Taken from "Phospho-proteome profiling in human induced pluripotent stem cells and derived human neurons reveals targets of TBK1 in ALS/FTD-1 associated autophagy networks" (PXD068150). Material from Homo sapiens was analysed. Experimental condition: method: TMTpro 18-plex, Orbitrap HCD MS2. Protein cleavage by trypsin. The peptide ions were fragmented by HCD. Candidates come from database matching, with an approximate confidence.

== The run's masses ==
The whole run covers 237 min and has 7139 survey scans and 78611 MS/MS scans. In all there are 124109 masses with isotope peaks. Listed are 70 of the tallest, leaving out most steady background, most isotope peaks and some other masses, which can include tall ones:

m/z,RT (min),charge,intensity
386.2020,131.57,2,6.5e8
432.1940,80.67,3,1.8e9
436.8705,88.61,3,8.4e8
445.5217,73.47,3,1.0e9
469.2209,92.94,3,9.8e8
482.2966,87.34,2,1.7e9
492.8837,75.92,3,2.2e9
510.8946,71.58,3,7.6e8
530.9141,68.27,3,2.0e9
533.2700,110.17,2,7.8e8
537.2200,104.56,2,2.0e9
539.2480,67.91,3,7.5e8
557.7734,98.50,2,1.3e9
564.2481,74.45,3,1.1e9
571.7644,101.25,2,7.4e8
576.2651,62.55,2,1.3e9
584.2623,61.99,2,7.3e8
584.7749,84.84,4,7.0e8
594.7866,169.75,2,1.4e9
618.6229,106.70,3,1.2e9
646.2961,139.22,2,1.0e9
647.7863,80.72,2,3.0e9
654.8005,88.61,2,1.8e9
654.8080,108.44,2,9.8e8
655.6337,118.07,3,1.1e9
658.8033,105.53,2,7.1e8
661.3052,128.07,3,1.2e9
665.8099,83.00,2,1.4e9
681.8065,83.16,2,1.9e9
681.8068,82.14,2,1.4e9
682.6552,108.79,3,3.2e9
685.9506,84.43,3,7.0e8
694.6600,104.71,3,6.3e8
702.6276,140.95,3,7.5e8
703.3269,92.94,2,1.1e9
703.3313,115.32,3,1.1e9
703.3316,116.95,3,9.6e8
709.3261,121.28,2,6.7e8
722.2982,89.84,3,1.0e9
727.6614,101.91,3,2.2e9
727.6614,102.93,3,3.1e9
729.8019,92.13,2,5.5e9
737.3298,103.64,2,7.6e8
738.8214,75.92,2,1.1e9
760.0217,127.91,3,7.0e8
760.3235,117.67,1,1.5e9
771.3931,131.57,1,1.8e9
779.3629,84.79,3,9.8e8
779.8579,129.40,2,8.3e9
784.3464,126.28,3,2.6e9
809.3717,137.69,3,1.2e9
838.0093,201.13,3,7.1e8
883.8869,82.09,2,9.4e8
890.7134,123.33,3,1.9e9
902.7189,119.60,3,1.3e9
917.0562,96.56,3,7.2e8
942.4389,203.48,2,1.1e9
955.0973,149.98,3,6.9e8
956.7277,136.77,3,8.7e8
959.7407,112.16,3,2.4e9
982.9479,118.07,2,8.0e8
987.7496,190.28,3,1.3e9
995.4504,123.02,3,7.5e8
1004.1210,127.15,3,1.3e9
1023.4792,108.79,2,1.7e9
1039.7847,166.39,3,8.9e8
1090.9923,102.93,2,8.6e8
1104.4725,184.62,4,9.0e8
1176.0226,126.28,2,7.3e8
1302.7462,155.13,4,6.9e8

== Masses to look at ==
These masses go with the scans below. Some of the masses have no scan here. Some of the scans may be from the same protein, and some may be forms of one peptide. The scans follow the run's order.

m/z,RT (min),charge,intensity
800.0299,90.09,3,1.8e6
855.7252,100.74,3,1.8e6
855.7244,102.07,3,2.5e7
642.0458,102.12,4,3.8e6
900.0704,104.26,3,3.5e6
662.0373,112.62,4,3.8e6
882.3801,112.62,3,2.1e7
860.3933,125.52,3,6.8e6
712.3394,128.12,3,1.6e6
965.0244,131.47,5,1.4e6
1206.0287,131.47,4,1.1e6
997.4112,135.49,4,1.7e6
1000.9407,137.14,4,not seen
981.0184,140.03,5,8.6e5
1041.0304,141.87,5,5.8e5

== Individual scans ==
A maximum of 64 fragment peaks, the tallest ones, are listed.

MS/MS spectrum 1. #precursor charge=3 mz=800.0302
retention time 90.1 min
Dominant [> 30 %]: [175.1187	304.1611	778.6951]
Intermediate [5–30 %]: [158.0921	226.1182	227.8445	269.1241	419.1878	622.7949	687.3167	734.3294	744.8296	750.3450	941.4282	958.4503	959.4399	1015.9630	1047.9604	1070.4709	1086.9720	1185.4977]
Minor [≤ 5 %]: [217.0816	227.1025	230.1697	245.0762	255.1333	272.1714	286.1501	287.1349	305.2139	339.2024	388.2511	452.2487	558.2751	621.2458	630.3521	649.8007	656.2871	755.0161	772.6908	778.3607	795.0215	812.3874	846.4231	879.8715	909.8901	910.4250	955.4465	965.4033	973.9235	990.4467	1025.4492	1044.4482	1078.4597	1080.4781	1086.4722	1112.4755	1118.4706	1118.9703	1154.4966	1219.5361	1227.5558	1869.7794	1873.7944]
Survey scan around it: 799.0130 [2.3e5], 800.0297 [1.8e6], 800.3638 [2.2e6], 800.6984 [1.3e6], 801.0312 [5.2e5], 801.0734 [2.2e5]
Fragment ions:
- y1, 175.12
- y2, 304.16
- y3, 419.19
- y5, 621.25
- y6, 734.33
- y8, 959.44
- y9^2, 558.28
- y10^2, 622.79
- y11^2, 687.32
- y12^2, 744.83
- y15^2, 909.89
- y16^2, 973.92
- b1, 452.25
- b5, 910.43
- b6, 1025.45
- b7, 1154.50
- b14^2, 990.45
- b15^2, 1047.96
- b16^2, 1112.48
- y1-NH3, 158.09
- y2-H2O, 286.15
- y2-NH3, 287.13
- y8-H2O, 941.43
- y10-NH3, 1227.56
- y16-NH3^2, 965.40
- b3-CH4SO, 630.35
- b5-CH4SO, 846.42
- b8-CH4SO, 1219.54
- prec-CH4SO^3, 778.70
- TD internal, 217.08
- PQ internal, 226.12
- DE internal, 245.08
- PQL internal, 339.20
- PQLSDD internal, 656.29
- cleaved tag, 305.21
Peptide candidates:
1. (+304.21)-M(+15.99)QNTDDEERPQLSDDER [0.99]

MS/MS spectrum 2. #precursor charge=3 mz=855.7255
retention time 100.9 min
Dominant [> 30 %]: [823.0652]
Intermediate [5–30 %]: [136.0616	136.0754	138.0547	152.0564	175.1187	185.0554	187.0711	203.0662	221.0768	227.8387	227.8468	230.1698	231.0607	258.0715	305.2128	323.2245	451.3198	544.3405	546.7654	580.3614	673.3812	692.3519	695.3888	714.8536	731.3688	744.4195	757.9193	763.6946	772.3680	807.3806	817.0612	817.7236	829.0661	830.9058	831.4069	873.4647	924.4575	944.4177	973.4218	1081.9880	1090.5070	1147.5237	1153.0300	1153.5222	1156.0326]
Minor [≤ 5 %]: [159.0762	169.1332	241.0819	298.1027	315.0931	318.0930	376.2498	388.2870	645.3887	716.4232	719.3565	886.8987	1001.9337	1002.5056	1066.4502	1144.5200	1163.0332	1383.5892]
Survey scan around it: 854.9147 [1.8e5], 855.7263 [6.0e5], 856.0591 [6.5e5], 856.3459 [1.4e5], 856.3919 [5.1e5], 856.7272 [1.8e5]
Fragment ions:
- y1, 451.32
- y2, 580.36
- y3, 695.39
- y5, 924.46
- b1, 376.25
- b4, 692.35
- b5, 807.38
- b7^2, 546.77
- y12-H3PO4^2, 830.91
- b11-H3PO4^2, 714.85
- b12-H3PO4^2, 772.37
- b14-H3PO4^2, 886.90
- b15-H3PO4^2, 944.42
- prec-H3PO4^3, 823.07
- SDD internal, 318.09
- cleaved tag, 305.21
- y12-H3PO4^2 iso1, 831.41
Peptide candidates:
1. (+304.21)-ANSDDERPVAS(+79.97)DNDDEK(+304.21) [0.99]

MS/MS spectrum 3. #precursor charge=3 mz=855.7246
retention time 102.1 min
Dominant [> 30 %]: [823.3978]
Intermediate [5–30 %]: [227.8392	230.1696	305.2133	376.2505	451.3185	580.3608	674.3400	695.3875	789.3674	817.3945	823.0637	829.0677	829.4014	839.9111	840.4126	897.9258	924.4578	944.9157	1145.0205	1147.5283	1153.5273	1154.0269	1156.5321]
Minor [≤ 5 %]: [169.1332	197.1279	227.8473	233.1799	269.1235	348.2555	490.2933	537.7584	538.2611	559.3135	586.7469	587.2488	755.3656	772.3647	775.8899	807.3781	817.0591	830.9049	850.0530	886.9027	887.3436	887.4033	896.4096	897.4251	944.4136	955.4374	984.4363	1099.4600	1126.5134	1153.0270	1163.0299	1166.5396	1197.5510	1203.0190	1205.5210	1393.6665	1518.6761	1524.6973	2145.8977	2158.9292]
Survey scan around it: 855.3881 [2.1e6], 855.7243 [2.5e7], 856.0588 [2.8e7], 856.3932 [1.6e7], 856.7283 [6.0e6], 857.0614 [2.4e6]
The same precursor as scan 2. A modification may sit on another residue here, which would move the fragments between the two sites. Shared peaks include scan 2's b1, y1, y2, y3 and y5.
Fragment ions:
- y1, 451.32
- y2, 580.36
- y3, 695.39
- y5, 924.46
- y7, 1126.51
- y8, 1197.55
- y10, 1393.67
- y12^2, 839.91
- y13^2, 897.43
- b1, 376.25
- b2, 490.29
- b5, 887.34
- b7^2, 586.75
- y12-H2O^2, 830.90
- b3-H3PO4, 559.31
- b4-H3PO4, 674.34
- b5-H3PO4, 789.37
- b7-H3PO4^2, 537.76
- b12-H3PO4^2, 772.36
- b14-H3PO4^2, 886.90
- b15-H3PO4^2, 944.41
- a1, 348.26
- prec-H3PO4^3, 823.06
- prec-NH3^3, 850.05
- cleaved tag, 305.21
- b7-H3PO4^2 iso1, 538.26
- y12^2 iso1, 840.41
- b14-H3PO4^2 iso1, 887.40
- y13^2 iso1, 897.93
- b15-H3PO4^2 iso1, 944.92
Peptide candidates:
1. (+304.21)-ANS(+79.97)DDERPVASDNDDEK(+304.21) [0.99]

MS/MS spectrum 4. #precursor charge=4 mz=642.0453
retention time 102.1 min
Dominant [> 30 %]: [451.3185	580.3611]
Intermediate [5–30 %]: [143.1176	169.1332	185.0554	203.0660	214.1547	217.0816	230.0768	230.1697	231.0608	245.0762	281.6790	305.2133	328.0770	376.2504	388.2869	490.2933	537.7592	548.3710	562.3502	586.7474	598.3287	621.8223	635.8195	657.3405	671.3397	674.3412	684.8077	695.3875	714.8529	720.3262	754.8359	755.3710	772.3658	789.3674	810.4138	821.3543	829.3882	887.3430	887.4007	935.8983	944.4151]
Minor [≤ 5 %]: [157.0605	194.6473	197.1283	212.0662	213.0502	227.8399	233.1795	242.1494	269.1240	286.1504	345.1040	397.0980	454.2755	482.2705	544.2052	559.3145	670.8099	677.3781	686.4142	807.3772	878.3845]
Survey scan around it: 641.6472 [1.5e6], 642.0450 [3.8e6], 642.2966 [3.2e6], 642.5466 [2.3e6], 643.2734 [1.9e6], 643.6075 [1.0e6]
The same neutral mass as scan 3, in a different charge state and at about the same time. The peaks in common include that scan's b1, b2, b5, b7^2, y1, y2 and y3.
Fragment ions:
- y1, 451.32
- y2, 580.36
- y3, 695.39
- y4, 810.41
- b1, 376.25
- b2, 490.29
- b5, 887.34
- b7^2, 586.75
- b9^2, 684.81
- b10^2, 720.33
- b12^2, 821.35
- b13^2, 878.38
- b14^2, 935.90
- y2-H2O, 562.35
- y2-H2O^2, 281.68
- y3-H2O, 677.38
- b3-H3PO4, 559.31
- b4-H3PO4, 674.34
- b5-H3PO4, 789.37
- b7-H3PO4^2, 537.76
- b9-H3PO4^2, 635.82
- b10-H3PO4^2, 671.34
- b11-H3PO4^2, 714.85
- b11-H2O^2, 754.84
- b12-H3PO4^2, 772.37
- b13-H3PO4^2, 829.39
- b15-H3PO4^2, 944.42
- PV-CO internal, 169.13
- SD-H2O internal, 185.06
- PV internal, 197.13
- SD internal, 203.07
- DE-CO internal, 217.08
- DN internal, 230.08
- DD internal, 231.06
- DE internal, 245.08
- ER internal, 286.15
- DND internal, 345.10
- ERPV internal, 482.27
- cleaved tag, 305.21
Peptide candidates:
1. (+304.21)-ANS(+79.97)DDERPVASDNDDEK(+304.21) [0.99]

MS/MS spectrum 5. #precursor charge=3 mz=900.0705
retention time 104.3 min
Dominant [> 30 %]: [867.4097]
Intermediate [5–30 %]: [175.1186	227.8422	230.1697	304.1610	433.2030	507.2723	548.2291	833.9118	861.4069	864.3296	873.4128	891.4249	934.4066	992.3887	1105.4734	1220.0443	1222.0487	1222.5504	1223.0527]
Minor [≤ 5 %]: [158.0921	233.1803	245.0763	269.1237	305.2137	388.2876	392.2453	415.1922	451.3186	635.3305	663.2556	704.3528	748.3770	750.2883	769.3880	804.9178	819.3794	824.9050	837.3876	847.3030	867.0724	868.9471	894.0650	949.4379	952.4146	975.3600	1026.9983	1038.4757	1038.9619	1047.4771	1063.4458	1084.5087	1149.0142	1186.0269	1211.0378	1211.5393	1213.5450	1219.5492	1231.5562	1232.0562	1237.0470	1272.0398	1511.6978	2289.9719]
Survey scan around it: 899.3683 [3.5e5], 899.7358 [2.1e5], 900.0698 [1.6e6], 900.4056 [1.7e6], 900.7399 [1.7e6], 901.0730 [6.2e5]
Fragment ions:
- y1, 175.12
- y2, 304.16
- y3, 433.20
- y4, 548.23
- y5, 663.26
- y6, 750.29
- y7, 864.33
- y8, 992.39
- y9, 1105.47
- y10^2, 769.39
- y11^2, 833.91
- y12^2, 891.42
- b1, 392.25
- b2, 507.27
- b3, 635.33
- y1-NH3, 158.09
- y3-H2O, 415.19
- y7-NH3, 847.30
- y8-NH3, 975.36
- y11-H2O^2, 824.91
- y15-H3PO4^2, 1047.48
- b4-H3PO4, 704.35
- b5-H3PO4, 819.38
- b6-H3PO4, 934.41
- b7-H3PO4, 1063.45
- b8-H3PO4^2, 748.38
- b9-H3PO4^2, 804.92
- b10-H3PO4^2, 868.95
- b13-H3PO4^2, 1027.00
- b14-H3PO4^2, 1084.51
- b16-H3PO4^2, 1213.55
- prec-H3PO4^3, 867.41
- prec-H2O^3, 894.07
- DE internal, 245.08
- cleaved tag, 305.21
Peptide candidates:
1. (+304.21)-SDQS(+79.97)DDEK(+304.21)IQNSDDEER [0.99]

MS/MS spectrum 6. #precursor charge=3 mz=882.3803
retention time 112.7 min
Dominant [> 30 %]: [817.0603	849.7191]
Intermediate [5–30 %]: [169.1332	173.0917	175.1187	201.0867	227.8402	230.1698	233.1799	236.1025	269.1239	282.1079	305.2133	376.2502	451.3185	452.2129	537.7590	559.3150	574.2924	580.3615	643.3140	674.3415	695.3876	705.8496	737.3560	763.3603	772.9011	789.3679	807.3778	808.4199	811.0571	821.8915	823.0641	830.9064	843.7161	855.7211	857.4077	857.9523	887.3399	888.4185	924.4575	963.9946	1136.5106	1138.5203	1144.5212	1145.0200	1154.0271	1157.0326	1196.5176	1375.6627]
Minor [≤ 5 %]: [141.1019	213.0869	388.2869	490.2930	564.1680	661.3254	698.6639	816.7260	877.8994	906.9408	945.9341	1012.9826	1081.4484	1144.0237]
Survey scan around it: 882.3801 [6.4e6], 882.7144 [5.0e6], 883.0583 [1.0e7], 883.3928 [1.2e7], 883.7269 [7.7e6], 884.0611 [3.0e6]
Compared with scan 2, this peptide measures about 79.96 Da heavier. Shared peaks include scan 2's b1, y1, y2, y3 and y5. Moved by the same mass: scan 2's b5 to 887.34.
Fragment ions:
- y1, 451.32
- y2, 580.36
- y3, 695.39
- y5, 924.46
- b1, 376.25
- b2, 490.29
- b5, 887.34
- y10-H3PO4, 1375.66
- y12-H3PO4^2, 830.91
- y13-H3PO4^2, 888.42
- y14-H3PO4^2, 945.93
- b3-H3PO4, 559.32
- b4-H3PO4, 674.34
- b5-H3PO4, 789.37
- b7-H3PO4^2, 537.76
- prec-H3PO4^3, 849.72
- cleaved tag, 305.21
Peptide candidates:
1. (+304.21)-ANS(+79.97)DDERPVAS(+79.97)DNDDEK(+304.21) [0.99]

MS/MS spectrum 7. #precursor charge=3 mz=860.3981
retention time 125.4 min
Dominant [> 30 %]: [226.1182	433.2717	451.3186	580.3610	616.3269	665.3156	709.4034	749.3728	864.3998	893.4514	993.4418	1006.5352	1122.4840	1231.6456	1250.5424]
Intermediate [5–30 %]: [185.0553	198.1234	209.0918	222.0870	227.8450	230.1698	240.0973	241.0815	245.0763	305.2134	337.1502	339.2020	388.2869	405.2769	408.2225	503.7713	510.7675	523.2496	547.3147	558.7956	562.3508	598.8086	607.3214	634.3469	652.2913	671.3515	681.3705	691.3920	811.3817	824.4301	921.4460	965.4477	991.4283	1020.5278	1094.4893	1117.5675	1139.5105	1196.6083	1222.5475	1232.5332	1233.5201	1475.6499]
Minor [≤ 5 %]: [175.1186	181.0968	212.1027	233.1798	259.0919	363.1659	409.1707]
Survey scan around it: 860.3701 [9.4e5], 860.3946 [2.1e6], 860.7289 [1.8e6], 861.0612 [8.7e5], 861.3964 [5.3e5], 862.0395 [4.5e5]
Fragment ions:
- y1, 451.32
- y2, 580.36
- y3, 709.40
- y4, 824.43
- y5, 991.43
- y8^2, 665.32
- b1, 433.27
- b2, 547.31
- b3, 634.35
- b4, 749.37
- b5, 864.40
- b6, 993.44
- b7, 1122.48
- b8, 1250.54
- b10, 1475.65
- y2-H2O, 562.35
- y3-H2O, 691.39
- y5-H3PO4, 893.45
- y6-H3PO4, 1006.54
- y6-H3PO4^2, 503.77
- y8-H3PO4, 1231.65
- b8-H2O, 1232.53
- b8-NH3, 1233.52
- a1, 405.28
- a6, 965.45
- a7, 1094.49
- a8, 1222.55
- QP-CO internal, 198.12
- QP internal, 226.12
- EE-H2O internal, 241.08
- DE internal, 245.08
- EE internal, 259.09
- PQL internal, 339.20
- cleaved tag, 305.21
Peptide candidates:
1. (+304.21)-QNSDDEEQPQLS(+79.97)DEEK(+304.21) [0.90]

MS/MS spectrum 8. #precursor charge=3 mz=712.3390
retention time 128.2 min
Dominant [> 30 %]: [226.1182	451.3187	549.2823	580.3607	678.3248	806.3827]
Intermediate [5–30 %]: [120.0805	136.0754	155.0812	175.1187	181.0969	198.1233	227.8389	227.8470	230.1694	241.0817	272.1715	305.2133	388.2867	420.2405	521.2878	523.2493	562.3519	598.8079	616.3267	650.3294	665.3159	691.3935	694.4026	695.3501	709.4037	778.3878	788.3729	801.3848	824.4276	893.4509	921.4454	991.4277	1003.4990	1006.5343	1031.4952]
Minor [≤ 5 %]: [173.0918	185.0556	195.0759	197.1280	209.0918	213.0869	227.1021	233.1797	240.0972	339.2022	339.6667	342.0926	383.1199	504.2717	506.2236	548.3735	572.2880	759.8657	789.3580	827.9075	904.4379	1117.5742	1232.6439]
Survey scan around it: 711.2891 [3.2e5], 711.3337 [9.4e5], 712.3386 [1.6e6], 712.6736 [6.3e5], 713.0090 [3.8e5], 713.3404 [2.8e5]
Compared with scan 7, this peptide measures about 444.18 Da lighter. Recurring here: scan 7's y1, y2, y3, y4, y5 and y8^2. Shifted by that mass: scan 7's b8 to 806.38 (b4 here), b10 to 1031.50 (b6 here).
Fragment ions:
- y1, 451.32
- y2, 580.36
- y3, 709.40
- y4, 824.43
- y5, 991.43
- y8^2, 665.32
- b1, 420.24
- b2, 549.28
- b3, 678.32
- b4, 806.38
- b6, 1031.50
- y2-H2O, 562.35
- y3-H2O, 691.39
- y5-H3PO4, 893.45
- y6-H3PO4, 1006.53
- y8-H3PO4^2, 616.33
- b4-H2O, 788.37
- b4-NH3, 789.36
- a2, 521.29
- a3, 650.33
- a4, 778.39
- a6, 1003.50
- QP-CO internal, 198.12
- QP internal, 226.12
- PQL internal, 339.20
- cleaved tag, 305.21
Peptide candidates:
1. (+304.21)-DEEQPQLS(+79.97)DEEK(+304.21) [0.99]

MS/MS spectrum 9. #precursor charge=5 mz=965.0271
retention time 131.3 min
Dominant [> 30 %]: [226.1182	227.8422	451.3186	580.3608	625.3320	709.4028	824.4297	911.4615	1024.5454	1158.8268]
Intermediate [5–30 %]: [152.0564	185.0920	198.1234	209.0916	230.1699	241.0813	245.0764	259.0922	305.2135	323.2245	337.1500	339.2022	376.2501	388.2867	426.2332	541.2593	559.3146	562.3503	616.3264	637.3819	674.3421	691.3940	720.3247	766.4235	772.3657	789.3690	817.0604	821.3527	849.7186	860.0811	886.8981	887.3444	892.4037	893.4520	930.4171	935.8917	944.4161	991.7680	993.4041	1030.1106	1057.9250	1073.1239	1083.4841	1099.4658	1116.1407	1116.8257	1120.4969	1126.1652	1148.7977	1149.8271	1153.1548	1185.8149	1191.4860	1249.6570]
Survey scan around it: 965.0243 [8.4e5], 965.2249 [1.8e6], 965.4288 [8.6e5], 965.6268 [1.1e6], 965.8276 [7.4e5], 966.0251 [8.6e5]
Compared with scan 6, the neutral mass is about 2175.98 Da heavier. The peaks in common include that scan's b1, b5, y1 and y2.
Fragment ions:
- y1, 451.32
- y2, 580.36
- y3, 709.40
- y4, 824.43
- y5, 911.46
- y6, 1024.55
- y8, 1249.66
- y8^2, 625.33
- b1, 376.25
- b5, 887.34
- b10^2, 720.32
- b12^2, 821.35
- b14^2, 935.89
- b15^2, 993.40
- b16^2, 1057.93
- b17^3, 849.72
- b18^3, 892.40
- b19^3, 930.42
- b24^3, 1148.80
- b25^3, 1191.49
- y2-H2O, 562.35
- y3-H2O, 691.39
- y5-H2O, 893.45
- y8-H2O^2, 616.33
- b3-H3PO4, 559.31
- b4-H3PO4, 674.34
- b5-H3PO4, 789.37
- b12-H3PO4^2, 772.37
- b14-H3PO4^2, 886.90
- b15-H3PO4^2, 944.42
- QP-CO internal, 198.12
- QP internal, 226.12
- EE-H2O internal, 241.08
- DE internal, 245.08
- EE internal, 259.09
- PQL internal, 339.20
- PQLS internal, 426.23
- PQLSD internal, 541.26
- cleaved tag, 305.21
Peptide candidates:
1. (+304.21)-ANS(+79.97)DDERPVASDNDDEK(+304.21)QNS(+79.97)DDEEQPQLSDEEK(+304.21) [0.99]

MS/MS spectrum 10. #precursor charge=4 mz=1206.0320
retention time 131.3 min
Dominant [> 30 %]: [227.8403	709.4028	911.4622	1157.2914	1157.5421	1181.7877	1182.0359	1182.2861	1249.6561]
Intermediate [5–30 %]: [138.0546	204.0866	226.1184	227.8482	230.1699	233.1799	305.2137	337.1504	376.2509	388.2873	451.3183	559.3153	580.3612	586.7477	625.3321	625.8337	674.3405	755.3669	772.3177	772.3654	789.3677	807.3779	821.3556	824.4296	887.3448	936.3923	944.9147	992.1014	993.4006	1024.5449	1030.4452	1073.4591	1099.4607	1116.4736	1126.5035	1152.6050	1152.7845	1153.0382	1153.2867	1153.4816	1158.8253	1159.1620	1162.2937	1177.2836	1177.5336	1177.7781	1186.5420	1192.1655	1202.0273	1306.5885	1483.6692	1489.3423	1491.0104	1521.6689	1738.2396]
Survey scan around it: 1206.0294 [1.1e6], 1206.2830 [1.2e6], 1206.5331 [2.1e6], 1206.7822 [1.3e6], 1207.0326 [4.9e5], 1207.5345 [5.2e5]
Same neutral mass as scan 9, in a different charge state and at about the same time. Recurring here: that scan's y1, y2, y3, y4, y5, y6, y8 and y8^2.
Fragment ions:
- y1, 451.32
- y2, 580.36
- y3, 709.40
- y4, 824.43
- y5, 911.46
- y6, 1024.54
- y7, 1152.61
- y8, 1249.66
- y8^2, 625.33
- b1, 376.25
- b4, 772.32
- b5, 887.34
- b7^2, 586.75
- b12^2, 821.36
- b15^2, 993.40
- b3-H3PO4, 559.32
- b4-H3PO4, 674.34
- b5-H3PO4, 789.37
- b12-H3PO4^2, 772.37
- cleaved tag, 305.21
- y8^2 iso1, 625.83
Peptide candidates:
1. (+304.21)-ANS(+79.97)DDERPVASDNDDEK(+304.21)QNS(+79.97)DDEEQPQLSDEEK(+304.21) [0.90]

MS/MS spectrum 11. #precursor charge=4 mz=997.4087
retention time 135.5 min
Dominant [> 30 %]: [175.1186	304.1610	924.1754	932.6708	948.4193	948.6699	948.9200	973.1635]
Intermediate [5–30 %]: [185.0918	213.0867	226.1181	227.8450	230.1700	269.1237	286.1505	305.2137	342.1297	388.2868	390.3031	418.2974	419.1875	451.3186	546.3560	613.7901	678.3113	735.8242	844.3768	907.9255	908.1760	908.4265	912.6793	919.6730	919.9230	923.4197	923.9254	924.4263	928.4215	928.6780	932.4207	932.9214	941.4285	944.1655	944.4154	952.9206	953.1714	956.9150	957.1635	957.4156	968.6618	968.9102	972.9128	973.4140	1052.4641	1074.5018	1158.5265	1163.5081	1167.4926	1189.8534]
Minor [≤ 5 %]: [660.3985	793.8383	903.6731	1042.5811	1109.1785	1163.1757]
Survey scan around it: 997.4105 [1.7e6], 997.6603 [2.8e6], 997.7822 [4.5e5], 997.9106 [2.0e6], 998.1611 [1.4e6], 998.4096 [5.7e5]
Compared with scan 1, the neutral mass is about 1588.54 Da heavier. Shared peaks include scan 1's y1, y2 and y3.
Fragment ions:
- y1, 175.12
- y2, 304.16
- y3, 419.19
- b1, 418.30
- b2, 546.36
- b3, 660.40
- y2-H2O, 286.15
- y7-H3PO4, 844.38
- y8-H3PO4, 941.43
- y10-H3PO4^2, 613.79
- y11-H3PO4^2, 678.31
- y12-H3PO4^2, 735.82
- b7-H3PO4, 1074.50
- b10-NH3^2, 932.42
- a1, 390.30
- prec-H3PO4^4, 972.91
- cleaved tag, 305.21
- b10-NH3^2 iso1, 932.92
- prec-H3PO4^4 iso1, 973.16
- prec-H3PO4^4 iso2, 973.41
Peptide candidates:
1. (+304.21)-LQNS(+79.97)DDDEK(+304.21)M(+15.99)QNT(+79.97)DDEERPQLS(+79.97)DDER [0.85]

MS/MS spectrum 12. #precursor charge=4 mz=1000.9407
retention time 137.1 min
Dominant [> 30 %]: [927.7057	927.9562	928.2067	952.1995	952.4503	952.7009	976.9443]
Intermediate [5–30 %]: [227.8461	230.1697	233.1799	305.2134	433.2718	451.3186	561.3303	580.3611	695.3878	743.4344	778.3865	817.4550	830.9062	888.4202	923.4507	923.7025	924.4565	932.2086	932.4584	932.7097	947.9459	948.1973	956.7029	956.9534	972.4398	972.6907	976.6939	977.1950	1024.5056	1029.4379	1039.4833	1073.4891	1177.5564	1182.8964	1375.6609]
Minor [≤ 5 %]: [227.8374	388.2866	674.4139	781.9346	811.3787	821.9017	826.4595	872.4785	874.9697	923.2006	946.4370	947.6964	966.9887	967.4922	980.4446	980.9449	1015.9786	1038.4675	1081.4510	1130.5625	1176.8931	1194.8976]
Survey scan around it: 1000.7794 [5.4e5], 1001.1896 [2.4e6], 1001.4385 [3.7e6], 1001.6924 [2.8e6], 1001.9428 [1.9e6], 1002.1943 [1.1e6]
Compared with scan 6, this peptide measures about 1355.61 Da heavier. Shared peaks include that scan's y1, y2, y3 and y5.
Fragment ions:
- y1, 451.32
- y2, 580.36
- y3, 695.39
- y5, 924.46
- y6, 1039.48
- b1, 433.27
- b2, 561.33
- b3, 674.41
- y10-H3PO4, 1375.66
- y12-H3PO4^2, 830.91
- y13-H3PO4^2, 888.42
- y15-H3PO4^2, 1029.44
- b4-H3PO4, 743.43
- b5-H3PO4, 872.48
- b5-H2O, 952.45
- b7-H3PO4, 1130.56
- b8-H3PO4^2, 781.93
- b9-H3PO4^2, 817.46
- cleaved tag, 305.21
Peptide candidates:
1. (+304.21)-QQLS(+79.97)EEEK(+304.21)ANS(+79.97)DDERPVAS(+79.97)DNDDEK(+304.21) [0.98]

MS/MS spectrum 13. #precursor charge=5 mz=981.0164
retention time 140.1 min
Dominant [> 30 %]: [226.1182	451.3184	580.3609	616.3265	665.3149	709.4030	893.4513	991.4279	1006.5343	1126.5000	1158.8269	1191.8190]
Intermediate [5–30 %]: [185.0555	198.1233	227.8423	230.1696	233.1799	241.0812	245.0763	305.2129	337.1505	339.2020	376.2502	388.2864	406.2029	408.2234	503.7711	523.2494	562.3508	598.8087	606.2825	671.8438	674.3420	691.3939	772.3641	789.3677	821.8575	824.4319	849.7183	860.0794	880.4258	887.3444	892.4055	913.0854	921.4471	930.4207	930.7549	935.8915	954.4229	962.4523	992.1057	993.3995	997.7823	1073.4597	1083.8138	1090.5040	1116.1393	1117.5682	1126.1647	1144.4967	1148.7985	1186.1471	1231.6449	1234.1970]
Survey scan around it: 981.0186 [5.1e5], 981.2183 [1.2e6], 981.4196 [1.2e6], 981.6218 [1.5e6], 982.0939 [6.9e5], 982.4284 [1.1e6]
Compared with scan 9, the neutral mass is about 79.95 Da heavier. Recurring here: scan 9's b17^3, b18^3, b19^3, b24^3, y1, y2, y3 and y4. Moved by the same mass, divided by the ion's charge: scan 9's y5 to 991.43, y8^2 to 665.31.
Fragment ions:
- y1, 451.32
- y2, 580.36
- y3, 709.40
- y4, 824.43
- y5, 991.43
- y8^2, 665.31
- b1, 376.25
- b5, 887.34
- b14^2, 935.89
- b15^2, 993.40
- b17^3, 849.72
- b18^3, 892.41
- b19^3, 930.42
- b24^3, 1148.80
- y2-H2O, 562.35
- y3-H2O, 691.39
- y5-H3PO4, 893.45
- y6-H3PO4, 1006.53
- y6-H3PO4^2, 503.77
- y8-H3PO4, 1231.64
- y8-H3PO4^2, 616.33
- b4-H3PO4, 674.34
- b5-H3PO4, 789.37
- b12-H3PO4^2, 772.36
- QP-CO internal, 198.12
- QP internal, 226.12
- DE internal, 245.08
- PQL internal, 339.20
- cleaved tag, 305.21
- b19^3 iso1, 930.75
Peptide candidates:
1. (+304.21)-ANS(+79.97)DDERPVASDNDDEK(+304.21)QNS(+79.97)DDEEQPQLS(+79.97)DEEK(+304.21) [0.95]

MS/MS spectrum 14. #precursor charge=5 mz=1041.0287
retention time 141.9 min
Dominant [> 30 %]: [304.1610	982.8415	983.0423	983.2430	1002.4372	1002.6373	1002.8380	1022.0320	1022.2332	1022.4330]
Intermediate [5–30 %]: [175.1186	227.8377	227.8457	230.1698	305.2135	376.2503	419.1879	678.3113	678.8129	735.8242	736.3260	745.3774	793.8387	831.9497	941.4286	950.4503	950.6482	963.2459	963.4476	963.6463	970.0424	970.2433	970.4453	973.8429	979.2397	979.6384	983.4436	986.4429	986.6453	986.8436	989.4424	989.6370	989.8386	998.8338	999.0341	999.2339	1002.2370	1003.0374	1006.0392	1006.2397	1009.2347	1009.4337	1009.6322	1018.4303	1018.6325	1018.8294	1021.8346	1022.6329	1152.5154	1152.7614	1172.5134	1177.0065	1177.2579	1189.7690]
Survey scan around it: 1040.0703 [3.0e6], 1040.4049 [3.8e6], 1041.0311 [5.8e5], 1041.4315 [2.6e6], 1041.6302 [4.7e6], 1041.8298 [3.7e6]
Compared with scan 11, this peptide measures about 1214.50 Da heavier. Shared peaks include that scan's y1, y2 and y3.
Fragment ions:
- y1, 175.12
- y2, 304.16
- y3, 419.19
- b1, 376.25
- b17^3, 983.44
- y8-H3PO4, 941.43
- y11-H3PO4^2, 678.31
- y12-H3PO4^2, 735.82
- b5-H3PO4, 745.38
- b7-H3PO4, 989.44
- b10-H3PO4^2, 831.95
- cleaved tag, 305.21
- y11-H3PO4^2 iso1, 678.81
- y12-H3PO4^2 iso1, 736.33
Peptide candidates:
1. (+304.21)-AQGS(+79.97)DEDK(+304.21)LQNS(+79.97)DDDEK(+304.21)M(+15.99)QNT(+79.97)DDEERPQLS(+79.97)DDER [0.80]

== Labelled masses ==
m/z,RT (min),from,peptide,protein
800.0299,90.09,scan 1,(+304.21)-M(+15.99)QNTDDEERPQLSDDER,LEO1
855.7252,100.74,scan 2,(+304.21)-ANSDDERPVAS(+79.97)DNDDEK(+304.21),LEO1
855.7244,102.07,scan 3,(+304.21)-ANS(+79.97)DDERPVASDNDDEK(+304.21),LEO1
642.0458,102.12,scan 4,(+304.21)-ANS(+79.97)DDERPVASDNDDEK(+304.21),LEO1
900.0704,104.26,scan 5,(+304.21)-SDQS(+79.97)DDEK(+304.21)IQNSDDEER,LEO1
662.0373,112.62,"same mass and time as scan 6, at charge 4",(+304.21)-ANS(+79.97)DDERPVAS(+79.97)DNDDEK(+304.21),LEO1
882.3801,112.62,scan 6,(+304.21)-ANS(+79.97)DDERPVAS(+79.97)DNDDEK(+304.21),LEO1
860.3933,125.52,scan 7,(+304.21)-QNSDDEEQPQLS(+79.97)DEEK(+304.21),LEO1
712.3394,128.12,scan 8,(+304.21)-DEEQPQLS(+79.97)DEEK(+304.21),LEO1
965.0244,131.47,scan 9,(+304.21)-ANS(+79.97)DDERPVASDNDDEK(+304.21)QNS(+79.97)DDEEQPQLSDEEK(+304.21),LEO1
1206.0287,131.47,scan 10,(+304.21)-ANS(+79.97)DDERPVASDNDDEK(+304.21)QNS(+79.97)DDEEQPQLSDEEK(+304.21),LEO1
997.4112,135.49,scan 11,(+304.21)-LQNS(+79.97)DDDEK(+304.21)M(+15.99)QNT(+79.97)DDEERPQLS(+79.97)DDER,LEO1
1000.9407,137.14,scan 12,(+304.21)-QQLS(+79.97)EEEK(+304.21)ANS(+79.97)DDERPVAS(+79.97)DNDDEK(+304.21),LEO1
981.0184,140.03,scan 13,(+304.21)-ANS(+79.97)DDERPVASDNDDEK(+304.21)QNS(+79.97)DDEEQPQLS(+79.97)DEEK(+304.21),LEO1
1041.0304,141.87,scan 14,(+304.21)-AQGS(+79.97)DEDK(+304.21)LQNS(+79.97)DDDEK(+304.21)M(+15.99)QNT(+79.97)DDEERPQLS(+79.97)DDER (uncertain),"LEO1, if the peptide is right"

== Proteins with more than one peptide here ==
- Scans 1, 2, 3, 4, 5, 6, 7, 8, 9, 10, 11, 12 and 13: 8 peptides of RNA polymerase-associated protein LEO1 (LEO1, Q8WVC0). These scans cover residues 151-167 and 176-242 of its 666 residues. Scan 14 may belong here too.